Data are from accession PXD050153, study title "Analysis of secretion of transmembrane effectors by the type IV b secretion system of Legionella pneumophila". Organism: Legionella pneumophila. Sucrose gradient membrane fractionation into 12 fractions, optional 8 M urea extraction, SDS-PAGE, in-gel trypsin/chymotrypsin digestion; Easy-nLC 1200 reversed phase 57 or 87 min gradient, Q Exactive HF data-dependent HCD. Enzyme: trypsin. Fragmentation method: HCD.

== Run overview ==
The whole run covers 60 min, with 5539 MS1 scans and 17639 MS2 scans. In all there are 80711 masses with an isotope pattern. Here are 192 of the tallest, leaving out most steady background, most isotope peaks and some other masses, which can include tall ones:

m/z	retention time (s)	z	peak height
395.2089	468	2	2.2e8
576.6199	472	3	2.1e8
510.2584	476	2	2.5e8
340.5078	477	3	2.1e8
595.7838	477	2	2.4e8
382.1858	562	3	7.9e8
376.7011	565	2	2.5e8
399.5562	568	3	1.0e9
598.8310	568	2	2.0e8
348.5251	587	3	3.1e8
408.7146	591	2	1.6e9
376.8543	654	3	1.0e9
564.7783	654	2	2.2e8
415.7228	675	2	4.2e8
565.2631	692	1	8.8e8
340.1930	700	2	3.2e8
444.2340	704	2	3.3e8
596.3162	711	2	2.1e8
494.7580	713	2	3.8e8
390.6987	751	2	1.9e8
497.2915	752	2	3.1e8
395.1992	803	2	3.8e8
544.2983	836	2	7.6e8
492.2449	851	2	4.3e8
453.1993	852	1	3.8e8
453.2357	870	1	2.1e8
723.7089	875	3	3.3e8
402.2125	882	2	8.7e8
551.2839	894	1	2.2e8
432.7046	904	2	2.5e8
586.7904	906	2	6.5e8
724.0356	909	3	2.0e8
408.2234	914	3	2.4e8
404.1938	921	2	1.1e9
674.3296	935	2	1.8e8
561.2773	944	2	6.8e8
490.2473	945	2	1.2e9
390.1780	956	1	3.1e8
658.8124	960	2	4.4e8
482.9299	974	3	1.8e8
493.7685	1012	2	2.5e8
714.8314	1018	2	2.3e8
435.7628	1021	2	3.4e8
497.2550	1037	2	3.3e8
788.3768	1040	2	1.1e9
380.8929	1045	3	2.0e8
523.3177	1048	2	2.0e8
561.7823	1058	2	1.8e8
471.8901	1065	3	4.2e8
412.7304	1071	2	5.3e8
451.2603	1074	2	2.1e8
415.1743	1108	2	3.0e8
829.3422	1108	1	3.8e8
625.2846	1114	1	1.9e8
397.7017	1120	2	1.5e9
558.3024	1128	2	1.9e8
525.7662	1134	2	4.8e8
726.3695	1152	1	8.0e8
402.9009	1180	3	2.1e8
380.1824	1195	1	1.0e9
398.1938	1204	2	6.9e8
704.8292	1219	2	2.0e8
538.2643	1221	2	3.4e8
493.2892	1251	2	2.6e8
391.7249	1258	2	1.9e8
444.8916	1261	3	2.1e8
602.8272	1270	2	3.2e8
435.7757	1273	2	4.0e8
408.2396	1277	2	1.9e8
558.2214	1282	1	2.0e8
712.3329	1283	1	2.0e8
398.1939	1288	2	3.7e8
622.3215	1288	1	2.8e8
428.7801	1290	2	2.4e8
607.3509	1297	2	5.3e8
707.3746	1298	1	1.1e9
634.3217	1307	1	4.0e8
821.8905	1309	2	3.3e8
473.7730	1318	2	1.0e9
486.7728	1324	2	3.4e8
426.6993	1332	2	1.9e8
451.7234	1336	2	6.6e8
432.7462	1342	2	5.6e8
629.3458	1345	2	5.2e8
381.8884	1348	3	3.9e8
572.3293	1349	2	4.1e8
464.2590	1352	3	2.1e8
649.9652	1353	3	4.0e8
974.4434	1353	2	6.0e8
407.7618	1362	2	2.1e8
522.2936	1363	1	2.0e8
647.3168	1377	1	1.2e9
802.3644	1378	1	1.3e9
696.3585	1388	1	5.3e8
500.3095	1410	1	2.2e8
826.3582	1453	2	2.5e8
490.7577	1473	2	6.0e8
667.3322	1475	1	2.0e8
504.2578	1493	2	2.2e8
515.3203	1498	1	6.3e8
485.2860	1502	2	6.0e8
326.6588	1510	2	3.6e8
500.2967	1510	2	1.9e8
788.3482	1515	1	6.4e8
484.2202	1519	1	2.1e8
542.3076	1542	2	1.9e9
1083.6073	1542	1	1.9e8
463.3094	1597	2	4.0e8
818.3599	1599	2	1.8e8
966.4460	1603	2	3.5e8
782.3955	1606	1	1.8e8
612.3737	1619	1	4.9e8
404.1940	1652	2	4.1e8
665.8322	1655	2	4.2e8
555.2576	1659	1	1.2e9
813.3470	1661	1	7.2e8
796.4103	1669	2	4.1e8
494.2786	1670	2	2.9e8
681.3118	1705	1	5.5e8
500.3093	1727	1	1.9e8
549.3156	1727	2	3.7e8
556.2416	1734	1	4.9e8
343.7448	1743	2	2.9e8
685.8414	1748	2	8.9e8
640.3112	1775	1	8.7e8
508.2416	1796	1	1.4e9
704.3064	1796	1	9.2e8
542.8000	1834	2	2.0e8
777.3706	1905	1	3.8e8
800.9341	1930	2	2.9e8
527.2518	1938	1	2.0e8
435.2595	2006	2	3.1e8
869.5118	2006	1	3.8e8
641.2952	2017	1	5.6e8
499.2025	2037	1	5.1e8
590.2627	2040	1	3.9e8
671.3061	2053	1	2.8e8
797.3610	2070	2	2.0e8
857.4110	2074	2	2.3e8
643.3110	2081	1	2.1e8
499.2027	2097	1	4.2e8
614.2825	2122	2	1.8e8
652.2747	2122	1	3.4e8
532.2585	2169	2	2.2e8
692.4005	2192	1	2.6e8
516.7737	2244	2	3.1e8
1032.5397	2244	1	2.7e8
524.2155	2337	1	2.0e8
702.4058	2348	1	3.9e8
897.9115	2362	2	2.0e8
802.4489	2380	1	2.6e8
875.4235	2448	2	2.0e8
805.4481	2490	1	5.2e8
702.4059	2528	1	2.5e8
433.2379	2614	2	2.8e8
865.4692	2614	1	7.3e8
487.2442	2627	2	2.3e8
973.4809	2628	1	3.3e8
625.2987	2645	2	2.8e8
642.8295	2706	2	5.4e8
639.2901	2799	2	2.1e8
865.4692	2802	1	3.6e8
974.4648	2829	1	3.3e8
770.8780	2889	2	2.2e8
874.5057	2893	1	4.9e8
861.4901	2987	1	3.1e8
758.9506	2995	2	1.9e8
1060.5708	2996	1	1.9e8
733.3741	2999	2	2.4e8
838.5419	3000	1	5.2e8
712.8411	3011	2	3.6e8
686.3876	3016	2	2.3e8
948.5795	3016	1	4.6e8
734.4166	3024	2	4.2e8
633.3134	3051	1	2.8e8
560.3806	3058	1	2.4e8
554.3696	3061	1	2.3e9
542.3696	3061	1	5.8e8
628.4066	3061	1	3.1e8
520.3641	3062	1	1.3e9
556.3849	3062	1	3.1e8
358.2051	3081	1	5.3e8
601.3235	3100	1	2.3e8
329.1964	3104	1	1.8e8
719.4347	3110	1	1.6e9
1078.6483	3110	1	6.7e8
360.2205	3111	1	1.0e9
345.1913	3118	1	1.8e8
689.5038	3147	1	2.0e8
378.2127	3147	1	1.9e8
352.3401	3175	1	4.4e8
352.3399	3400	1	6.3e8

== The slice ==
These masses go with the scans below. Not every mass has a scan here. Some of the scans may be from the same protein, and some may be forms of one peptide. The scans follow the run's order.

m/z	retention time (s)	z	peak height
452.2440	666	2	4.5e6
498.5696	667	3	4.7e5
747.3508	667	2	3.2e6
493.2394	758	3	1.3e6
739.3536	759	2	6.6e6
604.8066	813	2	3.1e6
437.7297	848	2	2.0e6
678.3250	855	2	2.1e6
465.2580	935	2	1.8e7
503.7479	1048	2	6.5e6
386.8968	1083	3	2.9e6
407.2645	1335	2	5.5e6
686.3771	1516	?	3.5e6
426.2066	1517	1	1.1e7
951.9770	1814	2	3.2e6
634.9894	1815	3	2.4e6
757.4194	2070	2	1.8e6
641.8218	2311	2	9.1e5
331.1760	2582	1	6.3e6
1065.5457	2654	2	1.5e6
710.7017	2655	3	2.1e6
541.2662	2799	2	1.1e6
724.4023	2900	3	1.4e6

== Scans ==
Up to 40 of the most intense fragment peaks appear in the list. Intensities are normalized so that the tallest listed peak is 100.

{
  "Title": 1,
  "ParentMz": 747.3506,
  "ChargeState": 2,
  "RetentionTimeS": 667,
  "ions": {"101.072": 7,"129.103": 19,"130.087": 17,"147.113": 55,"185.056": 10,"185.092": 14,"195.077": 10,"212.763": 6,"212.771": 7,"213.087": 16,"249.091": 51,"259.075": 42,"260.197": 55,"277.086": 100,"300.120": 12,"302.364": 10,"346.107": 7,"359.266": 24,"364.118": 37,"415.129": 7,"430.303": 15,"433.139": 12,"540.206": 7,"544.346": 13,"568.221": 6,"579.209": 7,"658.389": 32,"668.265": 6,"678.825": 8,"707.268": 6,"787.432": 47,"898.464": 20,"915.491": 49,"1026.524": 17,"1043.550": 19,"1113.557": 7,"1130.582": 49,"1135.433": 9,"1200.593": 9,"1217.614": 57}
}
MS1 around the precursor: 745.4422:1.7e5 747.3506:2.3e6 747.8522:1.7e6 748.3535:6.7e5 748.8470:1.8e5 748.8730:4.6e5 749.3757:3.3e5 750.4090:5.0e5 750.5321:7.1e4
Top hit: M(+15.99)ESSQQENNAVIK (0.99)
From: Cell division protein FtsZ (ftsZ, Q5ZSB0)
Peak assignments:
101.07 → imm Q
129.10 → y1-18
130.09 → y1-17
147.11 → y1
213.09 → b2-64
249.09 → a2
259.08 → b2-18
260.20 → y2
277.09 → b2
300.12 → b3-64
346.11 → b3-18
359.27 → y3
364.12 → b3
430.30 → y4
433.14 → b4-18
544.35 → y5
579.21 → b5
658.39 → y6
707.27 → b6
787.43 → y7
898.46 → y8-17
915.49 → y8
1026.52 → y9-17
1043.55 → y9
1113.56 → y10-17
1130.58 → y10
1135.43 → b10
1200.59 → y11-17
1217.61 → y11

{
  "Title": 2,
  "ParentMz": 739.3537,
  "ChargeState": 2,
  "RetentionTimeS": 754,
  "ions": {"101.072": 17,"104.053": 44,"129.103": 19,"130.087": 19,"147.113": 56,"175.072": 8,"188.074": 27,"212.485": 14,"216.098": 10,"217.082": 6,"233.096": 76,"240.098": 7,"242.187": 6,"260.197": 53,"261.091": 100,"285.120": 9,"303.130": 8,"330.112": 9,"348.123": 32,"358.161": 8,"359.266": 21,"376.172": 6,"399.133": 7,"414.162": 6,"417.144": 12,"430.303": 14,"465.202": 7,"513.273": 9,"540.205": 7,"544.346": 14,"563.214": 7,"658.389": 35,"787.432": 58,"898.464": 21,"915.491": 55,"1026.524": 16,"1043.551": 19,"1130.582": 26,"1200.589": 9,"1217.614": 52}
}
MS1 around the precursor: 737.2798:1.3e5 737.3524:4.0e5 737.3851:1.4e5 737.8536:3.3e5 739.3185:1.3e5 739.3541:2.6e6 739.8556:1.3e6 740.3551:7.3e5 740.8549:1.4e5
Compared with scan 1, the neutral mass is about 15.99 Da lighter. Shared peaks include that scan's y4, y5, y6, y7, y8, y9, y10 and y11. Moved by the same mass: that scan's b2 to 261.09, b3 to 348.12, b5 to 563.21.
Top hit: MESSQQENNAVIK (0.99)
From: Cell division protein FtsZ (ftsZ, Q5ZSB0)
Peak assignments:
101.07 → imm Q
104.05 → imm M
129.10 → y1-18
130.09 → y1-17
147.11 → y1
175.07 → int(SS)
216.10 → int(SQ)
217.08 → int(ES)
233.10 → a2
242.19 → y2-18
260.20 → y2
261.09 → b2
285.12 → int(SSQ-18)
303.13 → int(SSQ)
330.11 → b3-18
348.12 → b3
359.27 → y3
417.14 → b4-18
430.30 → y4
513.27 → y9-18(2+)
544.35 → y5
563.21 → b5
658.39 → y6
787.43 → y7
898.46 → y8-17
915.49 → y8
1026.52 → y9-17
1043.55 → y9
1130.58 → y10
1200.59 → y11-17
1217.61 → y11

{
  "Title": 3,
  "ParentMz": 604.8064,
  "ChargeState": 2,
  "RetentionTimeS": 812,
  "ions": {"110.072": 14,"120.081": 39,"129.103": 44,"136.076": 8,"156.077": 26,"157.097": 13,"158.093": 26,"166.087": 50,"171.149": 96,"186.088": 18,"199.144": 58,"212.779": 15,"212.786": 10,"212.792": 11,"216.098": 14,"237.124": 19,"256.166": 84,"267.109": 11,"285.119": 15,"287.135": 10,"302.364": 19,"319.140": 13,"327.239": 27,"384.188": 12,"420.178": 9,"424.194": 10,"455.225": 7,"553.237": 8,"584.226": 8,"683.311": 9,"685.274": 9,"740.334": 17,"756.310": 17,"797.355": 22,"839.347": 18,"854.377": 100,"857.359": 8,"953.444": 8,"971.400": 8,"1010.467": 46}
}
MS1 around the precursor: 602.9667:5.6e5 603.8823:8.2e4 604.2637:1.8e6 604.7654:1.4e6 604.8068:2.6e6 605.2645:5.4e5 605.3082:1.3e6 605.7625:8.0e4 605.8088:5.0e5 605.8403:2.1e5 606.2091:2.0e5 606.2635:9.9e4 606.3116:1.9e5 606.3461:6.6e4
Top hit: VVGVGGGGGNAVEH (0.99)
From: Cell division protein FtsZ (ftsZ, Q5ZSB0)
Peak assignments:
110.07 → imm H
129.10 → int(VG-28)
156.08 → y1
157.10 → int(VG)
158.09 → int(NA-28)
171.15 → a2
186.09 → int(NA)
199.14 → b2
256.17 → b3
267.11 → y2-18
285.12 → y2
384.19 → y3
455.23 → y4
683.31 → y7
740.33 → y8
797.36 → y9
854.38 → y10
953.44 → y11
1010.47 → y12

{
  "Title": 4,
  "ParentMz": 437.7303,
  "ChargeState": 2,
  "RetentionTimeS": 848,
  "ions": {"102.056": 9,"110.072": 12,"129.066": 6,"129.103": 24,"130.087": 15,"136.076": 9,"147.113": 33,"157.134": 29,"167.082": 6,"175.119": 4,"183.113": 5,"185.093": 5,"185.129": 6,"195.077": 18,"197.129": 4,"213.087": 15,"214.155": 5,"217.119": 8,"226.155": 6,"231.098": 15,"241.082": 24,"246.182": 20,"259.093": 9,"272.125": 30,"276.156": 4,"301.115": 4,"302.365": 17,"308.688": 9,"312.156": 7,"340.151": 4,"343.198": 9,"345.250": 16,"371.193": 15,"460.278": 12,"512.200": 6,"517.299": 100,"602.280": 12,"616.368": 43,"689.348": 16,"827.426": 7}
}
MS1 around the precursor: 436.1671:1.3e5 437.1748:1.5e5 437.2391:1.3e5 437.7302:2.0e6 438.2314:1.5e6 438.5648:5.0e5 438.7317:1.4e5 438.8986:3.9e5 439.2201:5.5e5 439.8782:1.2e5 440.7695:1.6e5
Top hit: EEVGDVVK (0.99)
From: Cell division protein FtsZ (ftsZ, Q5ZSB0)
Peak assignments:
102.06 → a1
129.10 → y1-18
130.09 → y1-17
147.11 → y1
231.10 → a2
241.08 → b2-18
246.18 → y2
259.09 → b2
272.13 → int(VGD)
308.69 → y6(2+)
340.15 → b3-18
345.25 → y3
371.19 → int(VGDV)
460.28 → y4
512.20 → b5-18
517.30 → y5
616.37 → y6

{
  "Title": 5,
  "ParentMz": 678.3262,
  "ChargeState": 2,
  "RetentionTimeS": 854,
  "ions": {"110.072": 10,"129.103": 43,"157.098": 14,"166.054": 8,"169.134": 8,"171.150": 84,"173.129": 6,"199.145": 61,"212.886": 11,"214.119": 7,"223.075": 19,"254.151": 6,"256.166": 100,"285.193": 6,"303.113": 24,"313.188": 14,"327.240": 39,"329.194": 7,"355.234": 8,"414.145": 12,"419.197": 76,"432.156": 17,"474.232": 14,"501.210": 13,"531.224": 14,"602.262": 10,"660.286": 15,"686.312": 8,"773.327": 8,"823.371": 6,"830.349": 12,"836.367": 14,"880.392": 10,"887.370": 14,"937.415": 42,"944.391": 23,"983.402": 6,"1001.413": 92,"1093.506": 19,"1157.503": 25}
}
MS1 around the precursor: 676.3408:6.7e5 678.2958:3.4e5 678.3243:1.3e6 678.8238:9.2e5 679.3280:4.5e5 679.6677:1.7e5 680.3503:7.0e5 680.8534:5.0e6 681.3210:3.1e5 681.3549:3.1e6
Against scan 3, this peptide measures about 147.04 Da heavier. Recurring here: that scan's b2 and b3. Shifted by that mass: scan 3's y1 to 303.11 (y2 here), y2 to 432.16 (y3 here), y3 to 531.22 (y4 here), y4 to 602.26 (y5 here), y7 to 830.35 (y8 here).
Top hit: VVGVGGGGGNAVEHM(+15.99) (0.99)
From: Cell division protein FtsZ (ftsZ, Q5ZSB0)
Peak assignments:
110.07 → imm H
129.10 → int(VG-28)
157.10 → int(VG)
166.05 → y1
171.15 → a2
199.15 → b2
214.12 → int(GVG)
256.17 → b3
303.11 → y2
313.19 → int(VGVG)
327.24 → a4
355.23 → b4
414.15 → y3-18
432.16 → y3
501.21 → y11(2+)
531.22 → y4
602.26 → y5
773.33 → y7
823.37 → y9-64
830.35 → y8
880.39 → y10-64
887.37 → y9
937.42 → y11-64
944.39 → y10
983.40 → y11-18
1001.41 → y11
1093.51 → y13-64
1157.50 → y13

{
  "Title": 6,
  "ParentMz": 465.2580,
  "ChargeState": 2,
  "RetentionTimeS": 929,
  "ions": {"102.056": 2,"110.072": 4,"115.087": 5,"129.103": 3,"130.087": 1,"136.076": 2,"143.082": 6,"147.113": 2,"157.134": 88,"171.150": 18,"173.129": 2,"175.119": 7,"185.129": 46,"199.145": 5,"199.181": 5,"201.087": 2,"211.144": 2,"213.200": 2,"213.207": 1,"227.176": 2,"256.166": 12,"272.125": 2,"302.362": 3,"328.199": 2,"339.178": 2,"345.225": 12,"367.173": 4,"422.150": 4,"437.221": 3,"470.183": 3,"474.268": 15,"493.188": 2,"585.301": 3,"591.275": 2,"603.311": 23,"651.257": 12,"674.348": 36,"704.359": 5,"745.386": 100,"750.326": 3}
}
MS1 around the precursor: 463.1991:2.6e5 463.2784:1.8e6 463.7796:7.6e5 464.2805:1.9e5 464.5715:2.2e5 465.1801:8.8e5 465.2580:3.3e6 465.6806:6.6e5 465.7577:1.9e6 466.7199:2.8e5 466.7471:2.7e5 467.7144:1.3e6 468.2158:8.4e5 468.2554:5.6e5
Top hit: ALAAEEGIR (0.99)
From: Cell division protein FtsZ (ftsZ, Q5ZSB0)
Peak assignments:
102.06 → imm E
115.09 → int(AA-28)
143.08 → int(AA)
157.13 → a2
175.12 → y1
185.13 → b2
201.09 → int(AE)
256.17 → b3
272.13 → int(AAE)
328.20 → y3-17
345.23 → y3
474.27 → y4
585.30 → y5-18
603.31 → y5
674.35 → y6
745.39 → y7

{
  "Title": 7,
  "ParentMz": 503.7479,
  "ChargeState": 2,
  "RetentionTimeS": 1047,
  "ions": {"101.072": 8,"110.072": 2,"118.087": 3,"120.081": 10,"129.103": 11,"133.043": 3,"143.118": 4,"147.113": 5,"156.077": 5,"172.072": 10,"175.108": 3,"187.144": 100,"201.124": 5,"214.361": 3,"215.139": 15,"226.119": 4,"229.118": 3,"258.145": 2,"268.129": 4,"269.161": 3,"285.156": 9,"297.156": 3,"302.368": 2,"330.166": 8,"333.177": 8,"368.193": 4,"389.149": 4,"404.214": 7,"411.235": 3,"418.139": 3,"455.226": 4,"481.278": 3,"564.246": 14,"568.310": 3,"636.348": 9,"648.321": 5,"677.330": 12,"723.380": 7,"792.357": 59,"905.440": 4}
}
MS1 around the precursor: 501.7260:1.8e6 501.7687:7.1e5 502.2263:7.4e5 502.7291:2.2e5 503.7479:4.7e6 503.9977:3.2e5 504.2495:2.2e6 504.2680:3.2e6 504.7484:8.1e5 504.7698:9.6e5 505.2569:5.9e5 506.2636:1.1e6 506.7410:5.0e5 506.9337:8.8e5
Top hit: TLDIC(+57.02)AGEK (0.99)
From: Uncharacterized protein (JBJ86_06735, A0AAN5PGM4)
Peak assignments:
129.10 → y1-18
133.04 → imm C(cam)
147.11 → y1
187.14 → a2
201.12 → int(LD-28)
215.14 → b2
229.12 → int(LD)
258.15 → y2-18
330.17 → b3
333.18 → y3
389.15 → int(DIC(+57.02))
404.21 → y4
418.14 → int(C(+57.02)AGE)
564.25 → y5
677.33 → y6
792.36 → y7
905.44 → y8

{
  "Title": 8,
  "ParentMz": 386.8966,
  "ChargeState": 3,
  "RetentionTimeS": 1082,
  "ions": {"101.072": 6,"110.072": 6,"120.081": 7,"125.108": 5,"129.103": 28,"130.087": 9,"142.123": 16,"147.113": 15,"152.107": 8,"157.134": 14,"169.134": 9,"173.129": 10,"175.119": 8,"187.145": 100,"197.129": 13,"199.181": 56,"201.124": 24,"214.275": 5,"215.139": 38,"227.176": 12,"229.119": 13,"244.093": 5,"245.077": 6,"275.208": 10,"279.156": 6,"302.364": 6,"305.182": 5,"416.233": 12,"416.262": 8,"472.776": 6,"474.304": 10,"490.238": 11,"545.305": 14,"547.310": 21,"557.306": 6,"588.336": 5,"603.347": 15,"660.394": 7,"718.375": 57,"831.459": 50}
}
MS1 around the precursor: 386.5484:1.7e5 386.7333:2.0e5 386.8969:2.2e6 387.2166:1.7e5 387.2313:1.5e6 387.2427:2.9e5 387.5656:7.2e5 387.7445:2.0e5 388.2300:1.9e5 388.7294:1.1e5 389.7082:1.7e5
Top hit: LTIIDEAQKK (0.99)
From: DNA recombination protein RmuC (C3928_05485, A0A2S6F228)
Peak assignments:
101.07 → imm Q
129.10 → y1-18
130.09 → y1-17
147.11 → y1
187.15 → a2
197.13 → b2-18
199.18 → int(II-28)
201.12 → int(ID-28)
215.14 → b2
227.18 → int(II)
229.12 → int(ID)
245.08 → int(DE)
275.21 → y2
416.23 → y7(2+)
472.78 → y8(2+)
474.30 → y4
603.35 → y5
718.38 → y6
831.46 → y7

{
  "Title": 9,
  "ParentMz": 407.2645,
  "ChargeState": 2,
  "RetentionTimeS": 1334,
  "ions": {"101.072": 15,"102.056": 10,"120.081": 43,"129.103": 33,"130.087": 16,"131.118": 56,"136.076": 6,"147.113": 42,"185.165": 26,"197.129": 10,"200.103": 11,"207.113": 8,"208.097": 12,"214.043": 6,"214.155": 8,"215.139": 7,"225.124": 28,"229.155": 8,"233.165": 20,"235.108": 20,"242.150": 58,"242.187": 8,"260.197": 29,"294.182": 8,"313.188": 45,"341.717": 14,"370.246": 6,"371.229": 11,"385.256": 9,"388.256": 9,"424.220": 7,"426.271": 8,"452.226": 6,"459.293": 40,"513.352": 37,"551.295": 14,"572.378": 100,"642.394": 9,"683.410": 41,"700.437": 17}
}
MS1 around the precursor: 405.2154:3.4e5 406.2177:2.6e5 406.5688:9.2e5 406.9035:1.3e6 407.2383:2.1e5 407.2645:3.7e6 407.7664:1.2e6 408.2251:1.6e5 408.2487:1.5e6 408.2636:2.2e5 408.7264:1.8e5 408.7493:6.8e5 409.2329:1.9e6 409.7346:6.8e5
Top hit: LQIAQLK (0.99)
From: Heme A synthase (JBJ86_08890, A0AAN5PJK5)
Peak assignments:
101.07 → imm Q
129.10 → y1-18
130.09 → y1-17
147.11 → y1
200.10 → int(AQ)
214.16 → a2
225.12 → b2-17
242.15 → b2
242.19 → y2-18
260.20 → y2
313.19 → int(QIA)
370.25 → y3-18
371.23 → y3-17
388.26 → y3
426.27 → b4
459.29 → y4
572.38 → y5
683.41 → y6-17
700.44 → y6

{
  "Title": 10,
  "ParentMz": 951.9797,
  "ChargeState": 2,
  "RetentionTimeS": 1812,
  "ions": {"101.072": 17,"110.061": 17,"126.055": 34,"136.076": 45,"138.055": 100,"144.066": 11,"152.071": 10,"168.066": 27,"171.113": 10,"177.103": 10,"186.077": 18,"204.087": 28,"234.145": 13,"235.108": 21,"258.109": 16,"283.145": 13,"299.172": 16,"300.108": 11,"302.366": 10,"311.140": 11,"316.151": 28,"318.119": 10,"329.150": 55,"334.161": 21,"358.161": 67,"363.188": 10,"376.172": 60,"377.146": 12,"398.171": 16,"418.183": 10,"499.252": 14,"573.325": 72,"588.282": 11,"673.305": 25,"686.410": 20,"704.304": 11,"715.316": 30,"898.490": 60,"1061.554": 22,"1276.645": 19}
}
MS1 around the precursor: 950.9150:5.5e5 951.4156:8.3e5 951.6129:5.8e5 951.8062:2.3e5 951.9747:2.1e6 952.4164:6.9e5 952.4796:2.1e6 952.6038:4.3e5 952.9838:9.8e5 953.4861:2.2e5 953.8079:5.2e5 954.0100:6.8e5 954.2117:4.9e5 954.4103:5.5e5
Top hit: GLQEAQSQYPDLPIESK (0.99)
From: Heme A synthase (JBJ86_08890, A0AAN5PJK5)
Peak assignments:
101.07 → imm Q
136.08 → imm Y
171.11 → b2
234.15 → y2
299.17 → b3
363.19 → y3
499.25 → b5
573.33 → y5
686.41 → y6
898.49 → y8
1061.55 → y9
1276.65 → y11

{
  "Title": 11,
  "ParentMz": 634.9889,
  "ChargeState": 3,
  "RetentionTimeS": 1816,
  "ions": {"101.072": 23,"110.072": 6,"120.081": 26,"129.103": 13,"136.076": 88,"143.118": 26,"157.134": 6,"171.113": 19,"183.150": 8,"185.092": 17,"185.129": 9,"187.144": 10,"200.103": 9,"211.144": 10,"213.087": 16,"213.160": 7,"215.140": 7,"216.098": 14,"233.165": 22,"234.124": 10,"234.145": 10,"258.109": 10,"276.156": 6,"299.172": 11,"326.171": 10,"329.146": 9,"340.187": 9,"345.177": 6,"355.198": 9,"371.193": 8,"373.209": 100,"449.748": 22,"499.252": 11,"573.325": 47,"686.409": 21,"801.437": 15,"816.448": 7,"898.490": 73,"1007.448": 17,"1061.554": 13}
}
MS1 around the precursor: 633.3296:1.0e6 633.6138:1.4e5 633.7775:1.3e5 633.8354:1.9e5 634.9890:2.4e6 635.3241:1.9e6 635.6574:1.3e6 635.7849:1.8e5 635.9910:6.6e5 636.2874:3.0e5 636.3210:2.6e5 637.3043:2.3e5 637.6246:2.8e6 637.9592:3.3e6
Same neutral mass as scan 10, in a different charge state and at about the same time. The peaks in common include that scan's b2, b3, b5, y2, y5, y6, y8 and y9.
Top hit: GLQEAQSQYPDLPIESK (0.99)
From: Heme A synthase (JBJ86_08890, A0AAN5PJK5)
Peak assignments:
101.07 → imm Q
129.10 → y1-18
136.08 → imm Y
143.12 → a2
171.11 → b2
183.15 → int(LP-28)
185.09 → int(PD-28)
200.10 → int(AQ)
211.14 → int(LP)
213.09 → int(PD)
216.10 → int(QS)
234.15 → y2
258.11 → int(QE)
299.17 → b3
326.17 → int(PDL)
329.15 → int(QEA)
340.19 → int(PIE)
345.18 → y3-18
371.19 → int(LQE)
449.75 → y8(2+)
499.25 → b5
573.33 → y5
686.41 → y6
801.44 → y7
898.49 → y8
1061.55 → y9

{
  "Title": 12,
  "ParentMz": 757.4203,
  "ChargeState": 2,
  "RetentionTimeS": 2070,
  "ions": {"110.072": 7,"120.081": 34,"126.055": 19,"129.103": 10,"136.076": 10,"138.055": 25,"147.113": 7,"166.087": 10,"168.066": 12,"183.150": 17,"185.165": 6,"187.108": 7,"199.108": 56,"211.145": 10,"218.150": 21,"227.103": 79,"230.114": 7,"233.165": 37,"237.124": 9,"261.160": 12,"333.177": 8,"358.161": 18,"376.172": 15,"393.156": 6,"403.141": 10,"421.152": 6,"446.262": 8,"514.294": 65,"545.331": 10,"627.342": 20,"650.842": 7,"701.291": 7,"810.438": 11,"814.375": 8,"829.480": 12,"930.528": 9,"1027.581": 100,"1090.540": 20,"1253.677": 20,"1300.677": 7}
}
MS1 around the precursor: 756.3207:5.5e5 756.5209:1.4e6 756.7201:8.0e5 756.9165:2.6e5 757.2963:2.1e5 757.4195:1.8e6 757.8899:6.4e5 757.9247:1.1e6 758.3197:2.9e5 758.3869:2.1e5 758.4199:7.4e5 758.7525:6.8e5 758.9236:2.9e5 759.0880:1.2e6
Top hit: FLPEPTGNIVIDAK (0.99)
From: DNA recombination protein RmuC (C3928_05485, A0A2S6F228)
Peak assignments:
120.08 → imm F
129.10 → y1-18
147.11 → y1
183.15 → int(LP-28)
199.11 → int(PT)
211.15 → int(LP)
218.15 → y2
227.10 → int(PE)
233.17 → a2
261.16 → b2
333.18 → y3
446.26 → y4
514.29 → y10(2+)
545.33 → y5
627.34 → y12(2+)
829.48 → y8
930.53 → y9
1027.58 → y10
1253.68 → y12

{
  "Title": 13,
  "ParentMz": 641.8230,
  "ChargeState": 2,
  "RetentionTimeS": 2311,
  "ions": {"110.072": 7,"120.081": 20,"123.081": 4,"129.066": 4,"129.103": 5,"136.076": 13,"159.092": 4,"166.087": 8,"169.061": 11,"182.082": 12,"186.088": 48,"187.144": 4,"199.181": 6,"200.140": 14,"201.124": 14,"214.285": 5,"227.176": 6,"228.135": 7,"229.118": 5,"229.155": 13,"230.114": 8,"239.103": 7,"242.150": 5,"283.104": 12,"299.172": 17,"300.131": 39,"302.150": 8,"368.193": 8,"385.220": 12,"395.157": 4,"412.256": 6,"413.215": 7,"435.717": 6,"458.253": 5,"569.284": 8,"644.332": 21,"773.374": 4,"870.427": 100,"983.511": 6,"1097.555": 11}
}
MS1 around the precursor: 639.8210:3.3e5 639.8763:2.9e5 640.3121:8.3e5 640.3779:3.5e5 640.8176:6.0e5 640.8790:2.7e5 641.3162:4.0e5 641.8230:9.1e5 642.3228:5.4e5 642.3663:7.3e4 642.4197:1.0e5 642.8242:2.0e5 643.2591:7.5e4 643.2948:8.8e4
Top hit: GQNLPEWRPW (0.99)
From: Heme A synthase (JBJ86_08890, A0AAN5PJK5)
Peak assignments:
159.09 → imm W
169.06 → b2-17
186.09 → b2
200.14 → int(NL-28)
228.14 → int(NL)
283.10 → b3-17
300.13 → b3
302.15 → y2
385.22 → a4
413.22 → b4
435.72 → y6(2+)
458.25 → y3
569.28 → int(PEWR)
644.33 → y4
773.37 → y5
870.43 → y6
983.51 → y7
1097.56 → y8

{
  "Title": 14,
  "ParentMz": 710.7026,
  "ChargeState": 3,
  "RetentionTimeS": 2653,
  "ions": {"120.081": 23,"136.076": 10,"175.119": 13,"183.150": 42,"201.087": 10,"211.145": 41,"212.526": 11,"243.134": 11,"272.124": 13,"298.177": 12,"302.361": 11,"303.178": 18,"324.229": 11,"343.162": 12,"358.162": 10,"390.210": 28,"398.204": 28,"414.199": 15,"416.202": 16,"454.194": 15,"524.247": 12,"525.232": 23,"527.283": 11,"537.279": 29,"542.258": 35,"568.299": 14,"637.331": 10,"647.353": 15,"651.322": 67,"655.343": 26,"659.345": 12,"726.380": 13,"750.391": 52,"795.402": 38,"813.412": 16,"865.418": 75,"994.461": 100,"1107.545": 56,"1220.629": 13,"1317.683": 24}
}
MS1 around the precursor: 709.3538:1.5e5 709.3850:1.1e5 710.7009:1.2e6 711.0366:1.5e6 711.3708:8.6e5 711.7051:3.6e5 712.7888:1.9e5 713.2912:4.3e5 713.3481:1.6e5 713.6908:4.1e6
Top hit: QAAEAAIASPLLEDVNFSGAR (0.99)
From: Cell division protein FtsZ (ftsZ, Q5ZSB0)
Peak assignments:
120.08 → imm F
175.12 → y1
183.15 → int(PL-28)
201.09 → int(AE)
211.15 → int(PL)
243.13 → int(LE)
272.12 → int(AAE)
298.18 → int(SPL)
303.18 → y3
324.23 → int(PLL)
343.16 → int(AAEA)
358.16 → int(LED)
390.21 → y4
454.19 → b5-17
524.25 → b6-18
525.23 → b6-17
537.28 → y5
542.26 → b6
568.30 → int(PLLED)
637.33 → b7-18
651.32 → y6
655.34 → b7
659.35 → y12(2+)
726.38 → b8
750.39 → y7
795.40 → b9-18
813.41 → b9
865.42 → y8
994.46 → y9
1107.55 → y10
1220.63 → y11
1317.68 → y12

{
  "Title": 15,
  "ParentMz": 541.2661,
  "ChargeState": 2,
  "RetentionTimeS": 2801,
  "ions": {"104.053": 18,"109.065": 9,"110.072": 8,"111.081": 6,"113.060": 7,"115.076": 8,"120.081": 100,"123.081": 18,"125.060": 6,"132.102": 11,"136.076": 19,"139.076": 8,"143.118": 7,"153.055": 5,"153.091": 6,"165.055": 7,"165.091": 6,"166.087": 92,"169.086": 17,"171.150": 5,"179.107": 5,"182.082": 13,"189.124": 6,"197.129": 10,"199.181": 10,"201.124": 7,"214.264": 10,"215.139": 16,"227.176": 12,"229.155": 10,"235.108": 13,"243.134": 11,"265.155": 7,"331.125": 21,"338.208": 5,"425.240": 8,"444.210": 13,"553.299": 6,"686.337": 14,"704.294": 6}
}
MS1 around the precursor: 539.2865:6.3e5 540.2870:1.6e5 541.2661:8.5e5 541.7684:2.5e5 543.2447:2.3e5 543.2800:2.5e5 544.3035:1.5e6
Top hit: EILSGADMVF (0.75)
From: Cell division protein FtsZ (ftsZ, Q5ZSB0), if the peptide is right
Peak assignments:
104.05 → imm M
120.08 → imm F
166.09 → y1
199.18 → int(IL-28)
201.12 → int(LS)
215.14 → a2
227.18 → int(IL)
243.13 → b2
265.16 → y2
331.13 → int(SGAD)
338.21 → b3-18
425.24 → b4-18
553.30 → b6-18
686.34 → b7

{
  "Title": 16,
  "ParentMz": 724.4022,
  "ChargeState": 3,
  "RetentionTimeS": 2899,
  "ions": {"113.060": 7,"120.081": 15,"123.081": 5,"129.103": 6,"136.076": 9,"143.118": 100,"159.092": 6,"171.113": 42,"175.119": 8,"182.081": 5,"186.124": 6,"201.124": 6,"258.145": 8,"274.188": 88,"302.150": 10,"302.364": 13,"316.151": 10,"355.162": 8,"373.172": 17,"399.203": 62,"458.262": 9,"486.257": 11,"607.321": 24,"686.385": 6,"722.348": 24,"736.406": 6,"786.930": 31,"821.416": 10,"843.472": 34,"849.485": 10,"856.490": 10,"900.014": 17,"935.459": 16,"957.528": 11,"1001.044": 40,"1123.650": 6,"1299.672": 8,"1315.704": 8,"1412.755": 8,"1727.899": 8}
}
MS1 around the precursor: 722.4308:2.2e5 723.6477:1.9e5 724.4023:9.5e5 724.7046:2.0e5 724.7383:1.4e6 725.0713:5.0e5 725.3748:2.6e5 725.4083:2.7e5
Top hit: GISDLITRPGLINVDFADVR (0.99)
From: Cell division protein FtsZ (ftsZ, Q5ZSB0)
Peak assignments:
120.08 → imm F
143.12 → a2
171.11 → b2
175.12 → y1
201.12 → int(IS)
258.15 → b3
274.19 → y2
316.15 → int(ISD)
355.16 → b4-18
373.17 → b4
458.26 → a5
486.26 → b5
607.32 → y5
722.35 → y6
736.41 → y13(2+)
786.93 → y14(2+)
821.42 → y7
843.47 → y15(2+)
856.49 → b8
900.01 → y16(2+)
935.46 → y8
957.53 → y17(2+)
1001.04 → y18(2+)
1123.65 → b11
1315.70 → y12

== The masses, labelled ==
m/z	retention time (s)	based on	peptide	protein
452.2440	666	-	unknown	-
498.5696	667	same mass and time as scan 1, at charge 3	M(+15.99)ESSQQENNAVIK	ftsZ
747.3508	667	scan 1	M(+15.99)ESSQQENNAVIK	ftsZ
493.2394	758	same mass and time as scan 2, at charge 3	MESSQQENNAVIK	ftsZ
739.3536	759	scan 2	MESSQQENNAVIK	ftsZ
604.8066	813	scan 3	VVGVGGGGGNAVEH	ftsZ
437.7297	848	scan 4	EEVGDVVK	ftsZ
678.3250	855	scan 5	VVGVGGGGGNAVEHM(+15.99)	ftsZ
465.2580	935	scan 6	ALAAEEGIR	ftsZ
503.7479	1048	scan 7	TLDIC(+57.02)AGEK	Uncharacterized protein (A0AAN5PGM4)
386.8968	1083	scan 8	LTIIDEAQKK	DNA recombination protein RmuC (A0A2S6F228)
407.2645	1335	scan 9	LQIAQLK	Heme A synthase (A0AAN5PJK5)
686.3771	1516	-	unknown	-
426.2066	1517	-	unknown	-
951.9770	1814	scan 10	GLQEAQSQYPDLPIESK	Heme A synthase (A0AAN5PJK5)
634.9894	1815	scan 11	GLQEAQSQYPDLPIESK	Heme A synthase (A0AAN5PJK5)
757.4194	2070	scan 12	FLPEPTGNIVIDAK	DNA recombination protein RmuC (A0A2S6F228)
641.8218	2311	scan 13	GQNLPEWRPW	Heme A synthase (A0AAN5PJK5)
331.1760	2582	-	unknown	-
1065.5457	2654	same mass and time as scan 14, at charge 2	QAAEAAIASPLLEDVNFSGAR	ftsZ
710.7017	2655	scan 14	QAAEAAIASPLLEDVNFSGAR	ftsZ
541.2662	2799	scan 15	EILSGADMVF (uncertain)	ftsZ, if the peptide is right
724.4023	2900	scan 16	GISDLITRPGLINVDFADVR	ftsZ

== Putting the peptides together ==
- Scans 1, 2, 3, 4, 5, 6, 14 and 16: 7 peptides of Cell division protein FtsZ (ftsZ, Q5ZSB0). These scans cover residues 5-32, 146-154, 198-217, 241-261 and 279-286 of its 398 residues. Scan 15 may belong here too.
- Scans 8 and 12: 2 peptides of DNA recombination protein RmuC (C3928_05485, A0A2S6F228). These scans cover residues 156-165 and 224-237 of its 420 residues.
- Scans 9, 10, 11 and 13: 3 peptides of Heme A synthase (JBJ86_08890, A0AAN5PJK5). These scans cover residues 62-78 and 165-181 of its 343 residues.